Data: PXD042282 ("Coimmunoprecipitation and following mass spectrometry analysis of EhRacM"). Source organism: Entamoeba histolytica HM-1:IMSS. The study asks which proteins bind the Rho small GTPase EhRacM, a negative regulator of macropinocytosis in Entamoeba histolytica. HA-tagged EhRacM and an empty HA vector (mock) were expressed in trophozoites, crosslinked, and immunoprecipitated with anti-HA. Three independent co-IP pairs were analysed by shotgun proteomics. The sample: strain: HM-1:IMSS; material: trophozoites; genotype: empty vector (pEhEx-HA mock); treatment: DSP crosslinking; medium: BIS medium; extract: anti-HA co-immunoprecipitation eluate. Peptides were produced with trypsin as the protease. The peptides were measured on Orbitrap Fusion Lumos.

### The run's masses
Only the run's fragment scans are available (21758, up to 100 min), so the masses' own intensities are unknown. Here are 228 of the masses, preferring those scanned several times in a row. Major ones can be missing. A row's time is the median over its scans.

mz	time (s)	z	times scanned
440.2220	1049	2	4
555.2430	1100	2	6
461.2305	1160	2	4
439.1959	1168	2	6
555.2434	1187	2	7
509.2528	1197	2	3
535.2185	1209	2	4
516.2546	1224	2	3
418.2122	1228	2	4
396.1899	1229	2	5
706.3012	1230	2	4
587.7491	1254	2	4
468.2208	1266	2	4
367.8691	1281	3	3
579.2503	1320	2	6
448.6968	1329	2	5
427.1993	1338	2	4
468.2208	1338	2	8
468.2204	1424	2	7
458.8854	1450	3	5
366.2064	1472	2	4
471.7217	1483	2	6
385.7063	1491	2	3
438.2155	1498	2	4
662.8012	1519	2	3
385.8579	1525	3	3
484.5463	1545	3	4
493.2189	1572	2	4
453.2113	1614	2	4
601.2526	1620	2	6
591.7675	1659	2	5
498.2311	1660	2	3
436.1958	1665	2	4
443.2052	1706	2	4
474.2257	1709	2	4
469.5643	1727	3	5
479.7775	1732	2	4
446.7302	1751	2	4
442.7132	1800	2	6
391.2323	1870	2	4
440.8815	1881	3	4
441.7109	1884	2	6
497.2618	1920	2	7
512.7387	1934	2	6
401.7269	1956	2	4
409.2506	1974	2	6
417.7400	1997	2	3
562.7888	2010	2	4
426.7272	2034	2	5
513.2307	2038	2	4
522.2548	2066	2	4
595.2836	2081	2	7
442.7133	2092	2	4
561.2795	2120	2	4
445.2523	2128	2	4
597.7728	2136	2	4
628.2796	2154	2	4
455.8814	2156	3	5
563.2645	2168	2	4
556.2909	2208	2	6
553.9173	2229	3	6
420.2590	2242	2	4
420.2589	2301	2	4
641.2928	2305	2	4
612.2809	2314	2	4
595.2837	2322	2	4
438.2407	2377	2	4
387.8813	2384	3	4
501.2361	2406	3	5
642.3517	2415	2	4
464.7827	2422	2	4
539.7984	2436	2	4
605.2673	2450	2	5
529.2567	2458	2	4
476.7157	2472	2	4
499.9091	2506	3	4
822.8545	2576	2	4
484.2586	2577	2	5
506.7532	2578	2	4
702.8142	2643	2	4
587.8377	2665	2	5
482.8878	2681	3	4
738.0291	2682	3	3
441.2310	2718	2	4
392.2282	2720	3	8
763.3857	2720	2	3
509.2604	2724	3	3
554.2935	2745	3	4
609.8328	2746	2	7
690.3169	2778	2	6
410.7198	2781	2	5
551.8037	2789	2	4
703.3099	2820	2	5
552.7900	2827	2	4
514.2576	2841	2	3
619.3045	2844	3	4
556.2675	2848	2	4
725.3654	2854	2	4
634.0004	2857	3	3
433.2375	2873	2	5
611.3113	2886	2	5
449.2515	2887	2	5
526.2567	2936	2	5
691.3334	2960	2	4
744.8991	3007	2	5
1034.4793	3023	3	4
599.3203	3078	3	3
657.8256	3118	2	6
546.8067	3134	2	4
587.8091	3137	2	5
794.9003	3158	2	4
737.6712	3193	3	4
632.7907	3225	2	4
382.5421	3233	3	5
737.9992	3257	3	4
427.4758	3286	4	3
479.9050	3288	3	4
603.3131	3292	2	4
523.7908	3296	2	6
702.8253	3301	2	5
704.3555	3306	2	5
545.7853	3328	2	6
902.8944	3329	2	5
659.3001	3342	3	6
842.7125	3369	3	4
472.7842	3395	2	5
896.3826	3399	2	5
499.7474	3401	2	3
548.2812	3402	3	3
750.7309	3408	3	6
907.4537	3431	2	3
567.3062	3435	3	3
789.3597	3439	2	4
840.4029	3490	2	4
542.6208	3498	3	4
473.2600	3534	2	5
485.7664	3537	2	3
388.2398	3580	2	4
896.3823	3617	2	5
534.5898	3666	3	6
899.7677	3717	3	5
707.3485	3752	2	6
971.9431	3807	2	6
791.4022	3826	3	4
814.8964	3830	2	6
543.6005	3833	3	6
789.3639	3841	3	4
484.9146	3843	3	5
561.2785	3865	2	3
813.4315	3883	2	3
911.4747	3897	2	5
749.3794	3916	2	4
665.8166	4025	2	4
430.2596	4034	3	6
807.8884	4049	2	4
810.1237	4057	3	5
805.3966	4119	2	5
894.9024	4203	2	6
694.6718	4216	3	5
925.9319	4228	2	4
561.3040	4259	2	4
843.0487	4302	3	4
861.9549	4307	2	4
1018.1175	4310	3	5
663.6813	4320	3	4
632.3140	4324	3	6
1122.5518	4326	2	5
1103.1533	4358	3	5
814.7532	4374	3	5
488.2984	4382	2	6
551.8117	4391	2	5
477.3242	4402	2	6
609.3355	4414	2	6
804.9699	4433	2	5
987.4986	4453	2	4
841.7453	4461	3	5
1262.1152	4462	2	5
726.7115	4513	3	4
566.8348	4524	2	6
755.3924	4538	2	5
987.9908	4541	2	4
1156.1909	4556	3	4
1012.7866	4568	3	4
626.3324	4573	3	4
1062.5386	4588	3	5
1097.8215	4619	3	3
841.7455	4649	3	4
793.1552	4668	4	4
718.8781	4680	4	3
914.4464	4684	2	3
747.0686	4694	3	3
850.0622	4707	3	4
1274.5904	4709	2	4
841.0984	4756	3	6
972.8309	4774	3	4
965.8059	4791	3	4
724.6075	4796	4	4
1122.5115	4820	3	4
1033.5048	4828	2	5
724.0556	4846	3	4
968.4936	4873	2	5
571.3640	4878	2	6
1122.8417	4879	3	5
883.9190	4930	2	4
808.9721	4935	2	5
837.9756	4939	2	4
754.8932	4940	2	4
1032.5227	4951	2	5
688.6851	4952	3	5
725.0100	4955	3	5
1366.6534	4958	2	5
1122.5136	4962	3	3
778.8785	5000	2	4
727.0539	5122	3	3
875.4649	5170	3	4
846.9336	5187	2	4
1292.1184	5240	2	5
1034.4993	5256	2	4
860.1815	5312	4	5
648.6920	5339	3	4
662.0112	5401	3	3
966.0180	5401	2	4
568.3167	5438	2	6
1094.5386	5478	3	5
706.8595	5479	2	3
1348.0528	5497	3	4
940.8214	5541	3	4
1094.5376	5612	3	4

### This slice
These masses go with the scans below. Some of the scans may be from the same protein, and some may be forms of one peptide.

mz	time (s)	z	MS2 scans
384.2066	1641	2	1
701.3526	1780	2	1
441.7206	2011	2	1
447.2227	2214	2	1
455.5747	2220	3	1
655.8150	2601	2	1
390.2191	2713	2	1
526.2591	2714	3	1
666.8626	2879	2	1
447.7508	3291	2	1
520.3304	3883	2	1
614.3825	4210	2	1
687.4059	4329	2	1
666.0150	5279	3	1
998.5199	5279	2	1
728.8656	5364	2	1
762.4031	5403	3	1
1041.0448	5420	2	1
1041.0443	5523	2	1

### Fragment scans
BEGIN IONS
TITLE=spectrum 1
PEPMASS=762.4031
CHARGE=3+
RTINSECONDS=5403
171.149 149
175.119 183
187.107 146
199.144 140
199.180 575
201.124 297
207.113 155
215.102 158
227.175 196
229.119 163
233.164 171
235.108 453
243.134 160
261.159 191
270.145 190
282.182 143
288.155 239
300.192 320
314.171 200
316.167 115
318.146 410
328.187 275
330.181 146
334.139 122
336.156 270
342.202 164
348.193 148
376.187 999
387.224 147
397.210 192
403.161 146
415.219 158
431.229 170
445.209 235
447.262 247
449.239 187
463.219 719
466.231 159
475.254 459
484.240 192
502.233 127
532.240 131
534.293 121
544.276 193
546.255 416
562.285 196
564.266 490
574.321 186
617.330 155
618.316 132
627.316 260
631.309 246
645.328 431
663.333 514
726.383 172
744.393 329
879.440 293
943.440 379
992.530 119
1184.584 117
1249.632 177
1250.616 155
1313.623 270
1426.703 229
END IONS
Potential peptides:
- ILDAFSVLIEQIGNM[+15.9949]AELHR - 0.90
Protein: RhoGAP domain containing protein (EHI_153150, C4LSA7)
Labelled peaks: {"175.12": "y(1)", "199.18": "a(2)", "227.18": "b(2)", "342.20": "b(3)", "463.22": "y(8)-H2O^2+", "879.44": "y(8)-CH4SO", "943.44": "y(8)", "992.53": "y(9)-CH4SO", "1184.58": "y(10)", "1249.63": "y(11)-CH4SO", "1313.62": "y(11)", "1426.70": "y(12)"}

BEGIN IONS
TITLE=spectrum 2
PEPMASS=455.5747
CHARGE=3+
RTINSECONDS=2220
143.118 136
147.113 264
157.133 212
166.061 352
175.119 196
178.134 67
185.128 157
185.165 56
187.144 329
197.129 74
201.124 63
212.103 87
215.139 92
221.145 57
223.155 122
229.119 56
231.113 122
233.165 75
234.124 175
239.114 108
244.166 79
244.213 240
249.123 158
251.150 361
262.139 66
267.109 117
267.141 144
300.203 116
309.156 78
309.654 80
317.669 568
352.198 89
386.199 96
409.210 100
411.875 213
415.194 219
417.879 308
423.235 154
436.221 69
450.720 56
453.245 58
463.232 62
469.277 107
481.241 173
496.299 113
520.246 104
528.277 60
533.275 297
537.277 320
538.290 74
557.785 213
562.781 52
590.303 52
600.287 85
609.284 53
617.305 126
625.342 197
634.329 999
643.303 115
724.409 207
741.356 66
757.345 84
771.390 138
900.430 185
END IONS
Potential peptides:
- IHTIEHPNFTR - 0.99
Protein: DNAJ homolog subfamily A member 1, putative (EHI_182520, C4LV33)
Labelled peaks: {"175.12": "y(1)", "223.16": "a(2)", "251.15": "b(2)", "309.16": "y(5)-NH3^2+", "317.67": "y(5)^2+", "352.20": "b(3)", "386.20": "y(6)^2+", "417.88": "y(10)^3+", "423.24": "y(3)", "450.72": "y(7)^2+", "463.23": "b(8)-NH3^2+", "481.24": "int(HTIE)", "520.25": "y(4)-NH3", "537.28": "y(4)", "557.79": "y(9)^2+", "617.31": "y(5)-NH3", "634.33": "y(5)", "771.39": "y(6)", "900.43": "y(7)"}
Probably co-isolated: REEIDNAEFDK, 3+, precursor 455.88. Ions: y(1) 147.11, y(2) 262.14, y(3) 409.21, b(3) 415.19, b(4) 528.28, y(5) 609.28, b(5) 643.30, b(6) 757.35

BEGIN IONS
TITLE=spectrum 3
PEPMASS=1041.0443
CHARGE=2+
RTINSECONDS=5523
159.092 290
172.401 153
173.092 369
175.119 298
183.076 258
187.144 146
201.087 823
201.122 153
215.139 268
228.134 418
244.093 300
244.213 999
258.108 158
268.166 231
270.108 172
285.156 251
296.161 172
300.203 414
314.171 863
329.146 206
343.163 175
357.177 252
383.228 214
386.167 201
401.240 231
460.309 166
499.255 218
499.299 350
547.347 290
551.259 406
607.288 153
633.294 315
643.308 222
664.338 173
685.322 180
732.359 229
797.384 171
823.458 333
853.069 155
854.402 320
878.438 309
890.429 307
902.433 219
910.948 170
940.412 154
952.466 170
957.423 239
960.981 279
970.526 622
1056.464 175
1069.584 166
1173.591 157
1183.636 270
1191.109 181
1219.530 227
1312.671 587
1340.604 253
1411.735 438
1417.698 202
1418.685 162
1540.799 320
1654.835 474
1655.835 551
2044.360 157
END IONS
Potential peptides:
- EAIINEVENVFFESSLLK - 0.99
Protein: Pumilio family RNA-binding protein (EHI_148330, C4LT03)
Labelled peaks: {"173.09": "a(2)", "183.08": "b(2)-H2O", "201.09": "b(2)", "296.16": "b(3)-H2O", "314.17": "b(3)", "343.16": "int(NEV)", "357.18": "int(INE)", "401.24": "int(SSLL)", "460.31": "y(4)", "547.35": "y(5)", "823.46": "y(7)", "970.53": "y(8)", "1069.58": "y(9)", "1183.64": "y(10)", "1312.67": "y(11)", "1411.74": "y(12)", "1540.80": "y(13)", "1654.84": "y(14)", "1655.84": "y(14) isotope"}

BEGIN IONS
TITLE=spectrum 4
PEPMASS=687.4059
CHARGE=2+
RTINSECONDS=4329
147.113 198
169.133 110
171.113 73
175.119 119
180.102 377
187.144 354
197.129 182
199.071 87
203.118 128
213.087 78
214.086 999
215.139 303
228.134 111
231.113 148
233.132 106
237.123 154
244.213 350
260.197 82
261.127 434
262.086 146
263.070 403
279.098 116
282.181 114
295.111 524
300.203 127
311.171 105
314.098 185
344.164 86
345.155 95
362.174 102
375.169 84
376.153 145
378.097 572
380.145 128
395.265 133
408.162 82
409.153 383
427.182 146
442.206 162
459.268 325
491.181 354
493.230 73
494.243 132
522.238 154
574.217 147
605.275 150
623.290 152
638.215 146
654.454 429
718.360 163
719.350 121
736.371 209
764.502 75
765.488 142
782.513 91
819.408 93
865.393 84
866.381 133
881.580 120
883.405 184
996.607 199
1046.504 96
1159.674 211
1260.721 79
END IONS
Potential peptides:
- ITYDVQPLAIIK - 0.99
Protein: Proteasome regulatory subunit, putative (EHI_074770, C4M9F1)
Labelled peaks: {"147.11": "y(1)", "187.14": "a(2)", "197.13": "b(2)-H2O", "215.14": "b(2)", "260.20": "y(2)", "282.18": "int(PLA)", "380.15": "int(TYD)", "395.27": "int(PLAI)", "493.23": "b(4)", "654.45": "y(6)", "765.49": "y(7)-NH3", "782.51": "y(7)", "881.58": "y(8)", "996.61": "y(9)", "1159.67": "y(10)", "1260.72": "y(11)"}

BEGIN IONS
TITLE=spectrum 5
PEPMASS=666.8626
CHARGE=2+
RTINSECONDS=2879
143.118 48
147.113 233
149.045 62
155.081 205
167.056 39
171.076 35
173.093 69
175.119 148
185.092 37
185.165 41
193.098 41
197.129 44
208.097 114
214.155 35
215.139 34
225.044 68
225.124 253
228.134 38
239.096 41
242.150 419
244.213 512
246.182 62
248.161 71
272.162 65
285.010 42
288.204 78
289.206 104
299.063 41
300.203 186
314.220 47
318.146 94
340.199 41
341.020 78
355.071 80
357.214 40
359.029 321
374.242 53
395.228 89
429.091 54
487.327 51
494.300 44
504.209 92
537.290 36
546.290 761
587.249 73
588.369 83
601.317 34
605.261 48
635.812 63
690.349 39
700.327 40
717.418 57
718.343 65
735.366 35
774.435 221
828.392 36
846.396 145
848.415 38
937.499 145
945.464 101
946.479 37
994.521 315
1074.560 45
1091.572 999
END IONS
Potential peptides:
- LQPGYGETIQVK - 0.99
Protein: Protein kinase, putative (EHI_188110, C4M185)
Labelled peaks: {"147.11": "y(1)", "155.08": "int(PG)", "197.13": "int(TI-H2O)", "214.16": "a(2)", "215.14": "int(TI)", "225.12": "b(2)-NH3", "228.13": "int(QV)", "242.15": "b(2)", "246.18": "y(2)", "318.15": "int(PGY)", "357.21": "y(3)-NH3", "374.24": "y(3)", "487.33": "y(4)", "504.21": "int(PGYGE)", "537.29": "y(10)-H2O^2+", "546.29": "y(10)^2+", "588.37": "y(5)", "601.32": "y(11)-H2O^2+", "717.42": "y(6)", "774.44": "y(7)", "828.39": "b(8)-H2O", "846.40": "b(8)", "937.50": "y(8)", "994.52": "y(9)", "1091.57": "y(10)"}

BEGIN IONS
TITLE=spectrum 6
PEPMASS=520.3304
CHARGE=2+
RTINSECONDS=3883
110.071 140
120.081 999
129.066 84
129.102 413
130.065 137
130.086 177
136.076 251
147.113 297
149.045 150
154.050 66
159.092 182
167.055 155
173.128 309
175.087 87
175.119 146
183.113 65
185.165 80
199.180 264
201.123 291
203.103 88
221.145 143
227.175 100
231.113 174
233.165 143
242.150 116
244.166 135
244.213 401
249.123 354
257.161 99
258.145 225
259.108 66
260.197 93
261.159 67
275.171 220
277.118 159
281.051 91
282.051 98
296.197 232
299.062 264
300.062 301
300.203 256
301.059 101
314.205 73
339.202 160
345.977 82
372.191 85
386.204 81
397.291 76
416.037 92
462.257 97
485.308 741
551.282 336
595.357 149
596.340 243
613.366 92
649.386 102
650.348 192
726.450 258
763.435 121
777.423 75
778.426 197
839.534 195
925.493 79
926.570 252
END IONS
Potential peptides:
- LSLLQPLQK - 0.99
Protein: RhoGAP domain containing protein (EHI_153150, C4LSA7)
Labelled peaks: {"129.10": "y(1)-H2O", "130.09": "y(1)-NH3", "147.11": "y(1)", "173.13": "a(2)", "183.11": "b(2)-H2O", "201.12": "b(2)", "257.16": "y(2)-H2O", "258.15": "y(2)-NH3", "275.17": "y(2)", "296.20": "b(3)-H2O", "314.21": "b(3)", "339.20": "int(LQP)", "485.31": "y(4)", "596.34": "y(5)-NH3", "613.37": "y(5)", "726.45": "y(6)", "839.53": "y(7)", "926.57": "y(8)"}

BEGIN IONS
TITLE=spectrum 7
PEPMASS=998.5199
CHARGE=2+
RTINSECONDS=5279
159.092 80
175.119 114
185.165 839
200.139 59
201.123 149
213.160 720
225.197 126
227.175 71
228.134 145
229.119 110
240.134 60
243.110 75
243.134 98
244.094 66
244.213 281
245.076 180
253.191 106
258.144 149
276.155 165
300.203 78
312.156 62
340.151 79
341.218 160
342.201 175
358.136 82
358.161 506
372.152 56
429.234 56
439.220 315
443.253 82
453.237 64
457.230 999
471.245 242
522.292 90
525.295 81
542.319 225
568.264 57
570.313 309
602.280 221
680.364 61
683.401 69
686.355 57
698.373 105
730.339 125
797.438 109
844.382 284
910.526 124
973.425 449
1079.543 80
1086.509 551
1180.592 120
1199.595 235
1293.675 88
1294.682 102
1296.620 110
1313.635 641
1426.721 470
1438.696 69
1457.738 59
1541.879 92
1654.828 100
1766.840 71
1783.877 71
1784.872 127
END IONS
Potential peptides:
- VIEDIINLLENQYYEK - 0.99
Protein: RhoGAP domain containing protein (EHI_153150, C4LSA7)
Labelled peaks: {"185.17": "a(2)", "200.14": "int(IN-CO)", "201.12": "int(DI-CO)", "213.16": "b(2)", "227.18": "int(II)", "228.13": "int(IN)", "229.12": "int(DI)", "243.11": "int(NQ)", "243.13": "int(IE)", "244.09": "int(EN)", "245.08": "int(ED)", "258.14": "y(2)-H2O", "276.16": "y(2)", "340.15": "int(IED-H2O)", "341.22": "int(IIN)", "342.20": "b(3)", "358.16": "int(IED)", "372.15": "int(ENQ)", "429.23": "a(4)", "439.22": "y(3)", "457.23": "b(4)", "471.25": "int(IEDI)", "542.32": "a(5)", "570.31": "b(5)", "602.28": "y(4)", "683.40": "b(6)", "730.34": "y(5)", "797.44": "b(7)", "844.38": "y(6)", "910.53": "b(8)", "973.43": "y(7)", "1086.51": "y(8)", "1199.60": "y(9)", "1296.62": "y(10)-NH3", "1313.64": "y(10)", "1426.72": "y(11)", "1654.83": "y(13)", "1766.84": "y(14)-NH3", "1783.88": "y(14)", "1784.87": "y(14) isotope"}

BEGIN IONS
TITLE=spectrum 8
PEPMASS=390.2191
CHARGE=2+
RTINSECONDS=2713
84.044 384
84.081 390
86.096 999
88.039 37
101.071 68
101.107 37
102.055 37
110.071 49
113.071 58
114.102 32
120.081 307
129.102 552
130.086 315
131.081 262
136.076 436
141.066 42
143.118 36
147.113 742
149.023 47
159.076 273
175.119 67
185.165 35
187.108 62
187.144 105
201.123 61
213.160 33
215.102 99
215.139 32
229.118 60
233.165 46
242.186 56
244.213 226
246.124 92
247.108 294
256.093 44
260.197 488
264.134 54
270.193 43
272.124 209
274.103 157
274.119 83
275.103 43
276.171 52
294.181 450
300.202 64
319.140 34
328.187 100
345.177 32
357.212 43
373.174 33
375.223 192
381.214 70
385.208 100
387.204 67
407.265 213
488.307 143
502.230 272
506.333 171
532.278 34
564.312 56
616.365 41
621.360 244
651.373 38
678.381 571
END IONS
Potential peptides:
- TGDVLFK - 0.99
Protein: DNAJ homolog subfamily A member 1, putative (EHI_182520, C4LV33)
Labelled peaks: {"84.08": "imm K-NH3", "86.10": "imm L/I", "88.04": "imm D", "101.11": "imm K", "120.08": "imm F", "129.10": "y(1)-H2O", "130.09": "y(1)-NH3", "131.08": "a(2)", "141.07": "b(2)-H2O", "147.11": "y(1)", "159.08": "b(2)", "185.17": "int(VL-CO)", "187.11": "int(DV-CO)", "213.16": "int(VL)", "215.10": "int(DV)", "256.09": "b(3)-H2O", "272.12": "int(GDV)", "274.10": "b(3)", "276.17": "y(2)-H2O", "294.18": "y(2)", "328.19": "int(DVL)", "345.18": "a(4)", "373.17": "b(4)", "381.21": "p-H2O^2+", "385.21": "int(GDVL)", "407.27": "y(3)", "506.33": "y(4)", "621.36": "y(5)", "678.38": "y(6)"}

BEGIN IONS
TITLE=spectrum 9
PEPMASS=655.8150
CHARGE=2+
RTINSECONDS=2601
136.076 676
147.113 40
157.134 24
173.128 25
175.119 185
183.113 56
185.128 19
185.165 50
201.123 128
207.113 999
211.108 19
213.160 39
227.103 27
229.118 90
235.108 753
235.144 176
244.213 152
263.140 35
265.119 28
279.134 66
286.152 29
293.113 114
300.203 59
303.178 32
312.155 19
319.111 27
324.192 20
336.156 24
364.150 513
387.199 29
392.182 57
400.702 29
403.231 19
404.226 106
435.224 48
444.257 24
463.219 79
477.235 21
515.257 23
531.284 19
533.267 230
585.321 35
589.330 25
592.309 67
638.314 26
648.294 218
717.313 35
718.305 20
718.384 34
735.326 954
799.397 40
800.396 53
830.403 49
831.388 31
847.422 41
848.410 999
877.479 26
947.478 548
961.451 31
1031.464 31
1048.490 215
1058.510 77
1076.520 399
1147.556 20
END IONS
Potential peptides:
- AYEVLSDETQR - 0.99
Protein: DNAJ homolog subfamily A member 1, putative (EHI_182520, C4LV33)
Labelled peaks: {"136.08": "imm Y", "173.13": "int(LS-CO)", "175.12": "y(1)", "183.11": "int(LS-H2O)", "185.17": "int(VL-CO)", "201.12": "int(LS)", "207.11": "a(2)", "211.11": "int(EV-H2O)", "213.16": "int(VL)", "229.12": "int(EV)", "235.11": "b(2)", "265.12": "int(YE-CO)", "286.15": "y(2)-NH3", "293.11": "int(YE)", "303.18": "y(2)", "336.16": "a(3)", "364.15": "b(3)", "387.20": "y(3)-NH3", "392.18": "int(YEV)", "404.23": "y(3)", "435.22": "a(4)", "463.22": "b(4)", "515.26": "y(4)-H2O", "533.27": "y(4)", "648.29": "y(5)", "717.31": "y(6)-H2O", "718.31": "y(6)-NH3", "735.33": "y(6)", "830.40": "y(7)-H2O", "831.39": "y(7)-NH3", "848.41": "y(7)", "947.48": "y(8)", "1058.51": "y(9)-H2O", "1076.52": "y(9)"}

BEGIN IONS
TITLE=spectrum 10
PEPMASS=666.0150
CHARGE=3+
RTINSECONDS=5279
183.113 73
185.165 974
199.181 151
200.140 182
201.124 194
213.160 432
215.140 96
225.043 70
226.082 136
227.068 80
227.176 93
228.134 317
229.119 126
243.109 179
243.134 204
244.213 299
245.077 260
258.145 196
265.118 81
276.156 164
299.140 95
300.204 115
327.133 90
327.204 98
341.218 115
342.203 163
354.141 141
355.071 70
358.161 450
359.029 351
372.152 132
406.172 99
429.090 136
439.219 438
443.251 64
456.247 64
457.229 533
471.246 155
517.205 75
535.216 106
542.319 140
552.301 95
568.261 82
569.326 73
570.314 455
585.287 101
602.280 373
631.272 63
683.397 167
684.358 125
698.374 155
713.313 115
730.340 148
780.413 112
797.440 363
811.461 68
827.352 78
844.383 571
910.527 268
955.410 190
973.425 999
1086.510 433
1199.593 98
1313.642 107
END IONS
Same neutral mass as scan 7, in a different charge state and at about the same time. Shared peaks include that scan's y(3), y(4), y(5), y(6), y(7), y(8), y(9) and y(10).
Potential peptides:
- VIEDIINLLENQYYEK - 0.99
Protein: RhoGAP domain containing protein (EHI_153150, C4LSA7)
Labelled peaks: {"185.17": "a(2)", "199.18": "int(II-CO)", "200.14": "int(IN-CO)", "201.12": "int(DI-CO)", "213.16": "b(2)", "215.14": "int(IE-CO)", "227.07": "int(ED-H2O)", "227.18": "int(II)", "228.13": "int(IN)", "229.12": "int(DI)", "243.11": "int(NQ)", "243.13": "int(IE)", "245.08": "int(ED)", "258.15": "y(2)-H2O", "276.16": "y(2)", "299.14": "int(YY-CO)", "327.13": "int(YY)", "341.22": "int(IIN)", "342.20": "b(3)", "354.14": "int(ENQ-H2O)", "358.16": "int(IED)", "372.15": "int(ENQ)", "406.17": "int(NQY)", "439.22": "y(3)", "456.25": "int(DIIN)", "457.23": "b(4)", "471.25": "int(IEDI)", "535.22": "int(ENQY)", "542.32": "a(5)", "552.30": "b(5)-H2O", "570.31": "b(5)", "602.28": "y(4)", "683.40": "b(6)", "713.31": "y(5)-NH3", "730.34": "y(5)", "780.41": "b(7)-NH3", "797.44": "b(7)", "827.35": "y(6)-NH3", "844.38": "y(6)", "910.53": "b(8)", "955.41": "y(7)-H2O", "973.43": "y(7)", "1086.51": "y(8)", "1199.59": "y(9)", "1313.64": "y(10)"}

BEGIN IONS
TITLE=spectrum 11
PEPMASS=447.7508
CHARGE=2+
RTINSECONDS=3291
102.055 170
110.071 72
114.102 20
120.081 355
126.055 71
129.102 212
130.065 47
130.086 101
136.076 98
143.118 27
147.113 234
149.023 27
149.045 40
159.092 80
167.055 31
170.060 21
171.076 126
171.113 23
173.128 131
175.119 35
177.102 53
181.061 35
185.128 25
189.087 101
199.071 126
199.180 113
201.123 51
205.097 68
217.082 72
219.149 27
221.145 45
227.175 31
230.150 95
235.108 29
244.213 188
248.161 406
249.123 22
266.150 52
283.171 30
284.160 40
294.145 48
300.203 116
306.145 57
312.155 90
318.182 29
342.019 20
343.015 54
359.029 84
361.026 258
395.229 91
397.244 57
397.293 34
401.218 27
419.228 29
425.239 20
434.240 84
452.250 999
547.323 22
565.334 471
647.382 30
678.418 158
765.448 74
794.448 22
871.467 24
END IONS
Potential peptides:
- ESLIGFTK - 0.99
Protein: DNAJ homolog subfamily A member 1, putative (EHI_182520, C4LV33)
Labelled peaks: {"102.06": "a(1)", "120.08": "imm F", "129.10": "y(1)-H2O", "130.09": "y(1)-NH3", "143.12": "int(IG-CO)", "147.11": "y(1)", "171.11": "int(IG)", "173.13": "int(SL-CO)", "177.10": "int(GF-CO)", "189.09": "a(2)", "199.07": "b(2)-H2O", "199.18": "int(LI-CO)", "201.12": "int(SL)", "205.10": "int(GF)", "217.08": "b(2)", "227.18": "int(LI)", "230.15": "y(2)-H2O", "248.16": "y(2)", "249.12": "int(FT)", "283.17": "y(5)^2+", "306.15": "int(GFT)", "312.16": "b(3)-H2O", "318.18": "int(IGF)", "395.23": "y(3)", "419.23": "int(IGFT)", "425.24": "b(4)-H2O", "434.24": "y(4)-H2O", "452.25": "y(4)", "547.32": "y(5)-H2O", "565.33": "y(5)", "678.42": "y(6)", "765.45": "y(7)"}

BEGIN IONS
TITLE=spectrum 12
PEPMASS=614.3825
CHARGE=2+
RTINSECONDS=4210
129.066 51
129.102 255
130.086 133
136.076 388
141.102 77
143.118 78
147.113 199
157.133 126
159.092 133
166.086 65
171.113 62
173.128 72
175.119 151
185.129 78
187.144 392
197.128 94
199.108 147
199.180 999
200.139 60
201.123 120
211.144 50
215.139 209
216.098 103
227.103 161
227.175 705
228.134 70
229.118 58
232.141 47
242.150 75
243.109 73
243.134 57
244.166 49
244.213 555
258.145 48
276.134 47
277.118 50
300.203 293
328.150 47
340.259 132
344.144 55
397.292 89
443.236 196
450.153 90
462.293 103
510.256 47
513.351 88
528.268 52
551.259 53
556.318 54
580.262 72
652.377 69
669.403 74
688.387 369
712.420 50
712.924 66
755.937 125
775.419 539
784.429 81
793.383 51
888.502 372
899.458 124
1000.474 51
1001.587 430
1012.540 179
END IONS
Potential peptides:
- LIILSPETLTK - 0.99
Protein: Protein kinase, putative (EHI_188110, C4M185)
Labelled peaks: {"129.10": "y(1)-H2O", "130.09": "y(1)-NH3", "147.11": "y(1)", "199.18": "a(2)", "227.18": "b(2)", "328.15": "int(PET)", "340.26": "b(3)", "462.29": "y(4)", "688.39": "y(6)", "775.42": "y(7)", "888.50": "y(8)", "1001.59": "y(9)"}

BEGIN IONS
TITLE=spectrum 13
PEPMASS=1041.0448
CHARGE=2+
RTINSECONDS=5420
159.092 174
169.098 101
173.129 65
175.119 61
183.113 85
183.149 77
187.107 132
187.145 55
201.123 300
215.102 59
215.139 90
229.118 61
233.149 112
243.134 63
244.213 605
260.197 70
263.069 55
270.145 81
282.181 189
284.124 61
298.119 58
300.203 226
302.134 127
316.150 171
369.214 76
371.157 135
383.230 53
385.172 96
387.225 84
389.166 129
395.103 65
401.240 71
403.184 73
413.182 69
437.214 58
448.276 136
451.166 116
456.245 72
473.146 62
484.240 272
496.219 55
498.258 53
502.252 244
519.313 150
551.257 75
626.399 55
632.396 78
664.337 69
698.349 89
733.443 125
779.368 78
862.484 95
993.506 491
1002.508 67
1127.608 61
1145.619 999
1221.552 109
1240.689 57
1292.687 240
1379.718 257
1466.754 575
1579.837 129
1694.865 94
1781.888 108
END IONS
Potential peptides:
- LSVSDISSFPWETLASTLK - 0.99
Protein: RhoGAP domain containing protein (EHI_153150, C4LSA7)
Labelled peaks: {"159.09": "imm W", "169.10": "int(SV-H2O)", "173.13": "a(2)", "183.11": "b(2)-H2O", "187.11": "int(SV)", "187.15": "int(TL-CO)", "201.12": "b(2)", "215.14": "int(TL)", "229.12": "int(DI)", "260.20": "y(2)", "282.18": "b(3)-H2O", "284.12": "int(VSD-H2O)", "302.13": "int(VSD)", "316.15": "int(SDI)", "369.21": "b(4)-H2O", "387.23": "b(4)", "389.17": "int(SVSD)", "403.18": "int(SDIS)", "413.18": "int(PWE)", "448.28": "y(4)", "484.24": "b(5)-H2O", "502.25": "b(5)", "519.31": "y(5)", "632.40": "y(6)", "698.35": "int(PWETLA)", "733.44": "y(7)", "862.48": "y(8)", "1127.61": "y(10)-H2O", "1145.62": "y(10)", "1292.69": "y(11)", "1379.72": "y(12)", "1466.75": "y(13)", "1579.84": "y(14)", "1694.87": "y(15)", "1781.89": "y(16)"}

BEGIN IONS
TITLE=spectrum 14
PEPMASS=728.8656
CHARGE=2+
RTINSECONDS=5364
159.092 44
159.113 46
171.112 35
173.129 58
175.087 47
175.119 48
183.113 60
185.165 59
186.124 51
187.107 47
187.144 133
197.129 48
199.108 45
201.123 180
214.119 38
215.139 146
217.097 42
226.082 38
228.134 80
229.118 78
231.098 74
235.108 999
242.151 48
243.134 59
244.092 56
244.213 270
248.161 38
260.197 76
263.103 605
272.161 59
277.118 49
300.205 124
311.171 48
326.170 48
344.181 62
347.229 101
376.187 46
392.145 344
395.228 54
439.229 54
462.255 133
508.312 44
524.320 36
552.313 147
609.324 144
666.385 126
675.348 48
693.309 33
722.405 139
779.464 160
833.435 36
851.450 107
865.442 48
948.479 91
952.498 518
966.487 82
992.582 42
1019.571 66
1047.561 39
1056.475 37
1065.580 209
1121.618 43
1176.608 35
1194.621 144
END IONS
Potential peptides:
- DFEITELFDSIK - 0.99
Protein: Pumilio family RNA-binding protein (EHI_148330, C4LT03)
Labelled peaks: {"173.13": "int(SI-CO)", "183.11": "int(SI-H2O)", "201.12": "int(SI)", "231.10": "int(TE)", "235.11": "a(2)", "243.13": "int(EI)", "260.20": "y(2)", "263.10": "b(2)", "277.12": "int(FE)", "326.17": "int(EIT-H2O)", "344.18": "int(EIT)", "347.23": "y(3)", "376.19": "int(LFD)", "392.15": "b(3)", "462.26": "y(4)", "609.32": "y(5)", "722.41": "y(6)", "833.44": "y(7)-H2O", "851.45": "y(7)", "952.50": "y(8)", "1065.58": "y(9)", "1176.61": "y(10)-H2O", "1194.62": "y(10)"}
Probably co-isolated: TISHLPTDTVENVISALFTK, 3+, precursor 729.40. Ions: b(2) 215.14, y(2) 248.16, y(3) 395.23, b(4) 439.23, y(4) 508.31, b(5) 552.31, y(6) 666.39, y(7) 779.46, b(8) 865.44, b(9) 966.49, y(9) 992.58, y(10) 1121.62

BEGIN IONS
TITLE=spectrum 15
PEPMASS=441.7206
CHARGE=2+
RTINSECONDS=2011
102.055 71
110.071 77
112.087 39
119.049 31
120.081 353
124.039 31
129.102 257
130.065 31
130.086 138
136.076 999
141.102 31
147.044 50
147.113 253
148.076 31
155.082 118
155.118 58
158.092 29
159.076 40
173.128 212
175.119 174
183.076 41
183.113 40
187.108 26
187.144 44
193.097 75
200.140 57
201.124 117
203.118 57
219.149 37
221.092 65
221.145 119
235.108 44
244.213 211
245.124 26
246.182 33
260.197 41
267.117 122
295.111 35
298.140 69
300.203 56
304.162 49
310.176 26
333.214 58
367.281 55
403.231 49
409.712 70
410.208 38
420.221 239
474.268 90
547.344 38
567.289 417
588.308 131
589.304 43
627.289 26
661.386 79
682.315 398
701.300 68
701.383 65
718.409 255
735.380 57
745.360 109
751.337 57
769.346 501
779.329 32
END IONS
Potential peptides:
- LSDFGTSR - 0.98
Protein: Protein kinase, putative (EHI_188110, C4M185)
Labelled peaks: {"112.09": "imm R-NH3", "120.08": "imm F", "158.09": "y(1)-NH3", "173.13": "a(2)", "175.12": "y(1)", "183.11": "b(2)-H2O", "201.12": "b(2)", "245.12": "y(2)-NH3", "298.14": "b(3)-H2O", "420.22": "y(4)", "567.29": "y(5)", "682.32": "y(6)", "751.34": "y(7)-H2O", "769.35": "y(7)"}
Probably co-isolated: YGNTLSVK, 2+, precursor 441.24. Ions: y(1) 147.11, b(2) 221.09, y(2) 246.18, y(3) 333.21, y(5) 547.34, y(6) 661.39, y(7) 718.41

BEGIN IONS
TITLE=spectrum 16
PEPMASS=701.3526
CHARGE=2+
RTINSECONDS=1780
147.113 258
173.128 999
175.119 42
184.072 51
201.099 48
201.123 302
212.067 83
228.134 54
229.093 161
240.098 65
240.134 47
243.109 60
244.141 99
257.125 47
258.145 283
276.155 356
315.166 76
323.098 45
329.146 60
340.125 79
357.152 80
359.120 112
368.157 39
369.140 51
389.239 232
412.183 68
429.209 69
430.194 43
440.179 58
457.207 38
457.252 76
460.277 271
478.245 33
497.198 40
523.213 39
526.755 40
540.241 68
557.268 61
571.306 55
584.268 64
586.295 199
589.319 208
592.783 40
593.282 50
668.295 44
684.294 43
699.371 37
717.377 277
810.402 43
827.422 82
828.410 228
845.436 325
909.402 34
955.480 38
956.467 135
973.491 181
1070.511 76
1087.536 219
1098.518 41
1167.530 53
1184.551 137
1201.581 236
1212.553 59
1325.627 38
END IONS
Potential peptides:
- SLNNQQQEAIEK - 0.99
Protein: DNAJ homolog subfamily A member 1, putative (EHI_182520, C4LV33)
Labelled peaks: {"147.11": "y(1)", "173.13": "a(2)", "201.10": "int(NN-CO)", "201.12": "b(2)", "228.13": "int(LN)", "229.09": "int(NN)", "243.11": "int(NQ)", "257.13": "int(QQ)", "258.15": "y(2)-H2O", "276.16": "y(2)", "315.17": "b(3)", "329.15": "int(QEA)", "357.15": "int(NNQ)", "389.24": "y(3)", "412.18": "b(4)-NH3", "429.21": "b(4)", "457.21": "int(QQEA)", "460.28": "y(4)", "478.25": "y(8)-H2O^2+", "540.24": "b(5)-NH3", "557.27": "b(5)", "571.31": "y(5)-H2O", "589.32": "y(5)", "592.78": "y(10)-NH3^2+", "593.28": "y(10)-NH3^2+ isotope", "668.30": "b(6)-NH3", "699.37": "y(6)-H2O", "717.38": "y(6)", "827.42": "y(7)-H2O", "828.41": "y(7)-NH3", "845.44": "y(7)", "955.48": "y(8)-H2O", "956.47": "y(8)-NH3", "973.49": "y(8)", "1070.51": "y(9)-NH3", "1087.54": "y(9)", "1184.55": "y(10)-NH3", "1201.58": "y(10)"}

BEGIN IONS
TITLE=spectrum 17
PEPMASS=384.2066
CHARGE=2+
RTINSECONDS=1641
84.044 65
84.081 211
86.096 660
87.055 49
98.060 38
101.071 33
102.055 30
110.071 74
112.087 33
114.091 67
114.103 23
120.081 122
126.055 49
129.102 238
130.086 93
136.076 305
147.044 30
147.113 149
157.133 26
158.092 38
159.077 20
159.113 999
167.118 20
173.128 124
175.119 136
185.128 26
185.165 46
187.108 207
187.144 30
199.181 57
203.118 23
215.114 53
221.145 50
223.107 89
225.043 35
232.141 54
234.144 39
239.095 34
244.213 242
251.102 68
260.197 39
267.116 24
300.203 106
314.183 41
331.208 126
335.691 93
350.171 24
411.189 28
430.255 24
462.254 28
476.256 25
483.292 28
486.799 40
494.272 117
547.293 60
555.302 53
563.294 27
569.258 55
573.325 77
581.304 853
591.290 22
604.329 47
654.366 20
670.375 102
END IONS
Potential peptides:
- SVSYVGR - 0.99
Protein: RhoGAP domain containing protein (EHI_153150, C4LSA7)
Labelled peaks: {"112.09": "imm R-NH3", "136.08": "imm Y", "158.09": "y(1)-NH3", "159.11": "a(2)", "175.12": "y(1)", "187.11": "b(2)", "215.11": "y(2)-NH3", "223.11": "int(SY-CO)", "232.14": "y(2)", "251.10": "int(SY)", "314.18": "y(3)-NH3", "331.21": "y(3)", "350.17": "int(VSY)", "494.27": "y(4)", "563.29": "y(5)-H2O", "581.30": "y(5)"}

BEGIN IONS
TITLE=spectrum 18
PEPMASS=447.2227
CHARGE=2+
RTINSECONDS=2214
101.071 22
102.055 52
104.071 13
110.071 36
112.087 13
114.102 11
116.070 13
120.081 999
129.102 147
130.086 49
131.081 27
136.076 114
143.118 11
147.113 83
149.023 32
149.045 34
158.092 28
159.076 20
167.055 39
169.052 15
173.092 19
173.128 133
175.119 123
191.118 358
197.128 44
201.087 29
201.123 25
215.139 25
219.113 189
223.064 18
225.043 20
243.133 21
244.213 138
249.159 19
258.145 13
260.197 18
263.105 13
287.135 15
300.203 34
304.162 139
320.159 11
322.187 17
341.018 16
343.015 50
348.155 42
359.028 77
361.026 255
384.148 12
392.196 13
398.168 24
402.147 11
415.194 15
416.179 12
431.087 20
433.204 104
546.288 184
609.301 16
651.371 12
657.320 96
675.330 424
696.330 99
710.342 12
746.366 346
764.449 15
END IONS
Potential peptides:
- FAEIEER - 0.99
Protein: Protein kinase, putative (EHI_188110, C4M185)
Labelled peaks: {"102.06": "imm E", "112.09": "imm R-NH3", "120.08": "imm F", "158.09": "y(1)-NH3", "173.09": "int(AE-CO)", "175.12": "y(1)", "191.12": "a(2)", "201.09": "int(AE)", "215.14": "int(EI-CO)", "219.11": "b(2)", "243.13": "int(EI)", "287.14": "y(2)-NH3", "304.16": "y(2)", "320.16": "a(3)", "348.16": "b(3)", "415.19": "y(3)-H2O", "416.18": "y(3)-NH3", "433.20": "y(3)", "546.29": "y(4)", "657.32": "y(5)-H2O", "675.33": "y(5)", "746.37": "y(6)"}

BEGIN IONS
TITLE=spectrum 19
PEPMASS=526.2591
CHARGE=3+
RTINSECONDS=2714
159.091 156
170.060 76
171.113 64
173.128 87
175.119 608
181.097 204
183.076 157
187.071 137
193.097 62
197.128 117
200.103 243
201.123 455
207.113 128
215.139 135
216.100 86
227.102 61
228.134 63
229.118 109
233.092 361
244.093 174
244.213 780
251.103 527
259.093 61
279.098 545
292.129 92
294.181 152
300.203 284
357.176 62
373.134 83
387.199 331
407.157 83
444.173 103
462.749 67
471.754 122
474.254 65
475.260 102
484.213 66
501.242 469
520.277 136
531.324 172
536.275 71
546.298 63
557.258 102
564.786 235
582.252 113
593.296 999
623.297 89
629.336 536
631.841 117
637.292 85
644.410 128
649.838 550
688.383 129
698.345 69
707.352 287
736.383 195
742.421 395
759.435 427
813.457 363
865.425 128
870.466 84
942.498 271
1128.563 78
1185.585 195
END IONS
Potential peptides:
- YDLGGEEALKNPDR - 0.99
Protein: DNAJ homolog subfamily A member 1, putative (EHI_182520, C4LV33)
Labelled peaks: {"171.11": "int(LG)", "175.12": "y(1)", "187.07": "int(GE)", "201.12": "int(DL-CO)", "228.13": "int(LGG)", "229.12": "int(DL)", "244.09": "int(GGE)", "251.10": "a(2)", "259.09": "int(EE)", "279.10": "b(2)", "357.18": "int(LGGE)", "373.13": "int(GGEE)", "387.20": "y(3)", "462.75": "y(8)-H2O^2+", "471.75": "y(8)^2+", "484.21": "y(4)-NH3", "501.24": "y(4)", "536.28": "y(9)^2+", "564.79": "y(10)^2+", "593.30": "y(11)^2+", "629.34": "y(5)", "649.84": "y(12)^2+", "698.35": "y(13)-H2O^2+", "707.35": "y(13)^2+", "742.42": "y(6)", "813.46": "y(7)", "942.50": "y(8)", "1128.56": "y(10)", "1185.59": "y(11)"}

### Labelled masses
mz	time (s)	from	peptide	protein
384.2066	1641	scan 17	SVSYVGR	RhoGAP domain containing protein (C4LSA7)
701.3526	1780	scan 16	SLNNQQQEAIEK	DNAJ homolog subfamily A member 1, putative (C4LV33)
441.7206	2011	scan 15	LSDFGTSR	Protein kinase, putative (C4M185)
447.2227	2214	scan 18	FAEIEER	Protein kinase, putative (C4M185)
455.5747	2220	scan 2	IHTIEHPNFTR	DNAJ homolog subfamily A member 1, putative (C4LV33)
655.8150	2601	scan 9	AYEVLSDETQR	DNAJ homolog subfamily A member 1, putative (C4LV33)
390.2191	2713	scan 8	TGDVLFK	DNAJ homolog subfamily A member 1, putative (C4LV33)
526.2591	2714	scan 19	YDLGGEEALKNPDR	DNAJ homolog subfamily A member 1, putative (C4LV33)
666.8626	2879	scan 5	LQPGYGETIQVK	Protein kinase, putative (C4M185)
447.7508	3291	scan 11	ESLIGFTK	DNAJ homolog subfamily A member 1, putative (C4LV33)
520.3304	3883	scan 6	LSLLQPLQK	RhoGAP domain containing protein (C4LSA7)
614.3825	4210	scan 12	LIILSPETLTK	Protein kinase, putative (C4M185)
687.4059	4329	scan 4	ITYDVQPLAIIK	Proteasome regulatory subunit, putative (C4M9F1)
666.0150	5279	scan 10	VIEDIINLLENQYYEK	RhoGAP domain containing protein (C4LSA7)
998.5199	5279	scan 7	VIEDIINLLENQYYEK	RhoGAP domain containing protein (C4LSA7)
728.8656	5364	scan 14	DFEITELFDSIK	Pumilio family RNA-binding protein (C4LT03)
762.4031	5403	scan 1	ILDAFSVLIEQIGNM[+15.9949]AELHR	RhoGAP domain containing protein (C4LSA7)
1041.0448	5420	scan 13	LSVSDISSFPWETLASTLK	RhoGAP domain containing protein (C4LSA7)
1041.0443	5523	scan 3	EAIINEVENVFFESSLLK	Pumilio family RNA-binding protein (C4LT03)

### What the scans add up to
- Scans 1, 6, 7, 10, 13 and 17: 5 peptides of RhoGAP domain containing protein (EHI_153150, C4LSA7). These scans cover residues 53-72, 75-83, 207-213, 232-247 and 267-285 of its 548 residues.
- Scans 2, 8, 9, 11, 16 and 19: 6 peptides of DNAJ homolog subfamily A member 1, putative (EHI_182520, C4LV33). These scans cover residues 59-69, 72-85, 241-258, 273-280 and 333-344 of its 346 residues.
- Scans 3 and 14: 2 peptides of Pumilio family RNA-binding protein (EHI_148330, C4LT03). These scans cover residues 148-159 and 331-348 of its 439 residues.
- Scans 5, 12, 15 and 18: 4 peptides of Protein kinase, putative (EHI_188110, C4M185). These scans cover residues 152-162, 530-541, 730-737 and 840-846 of its 951 residues.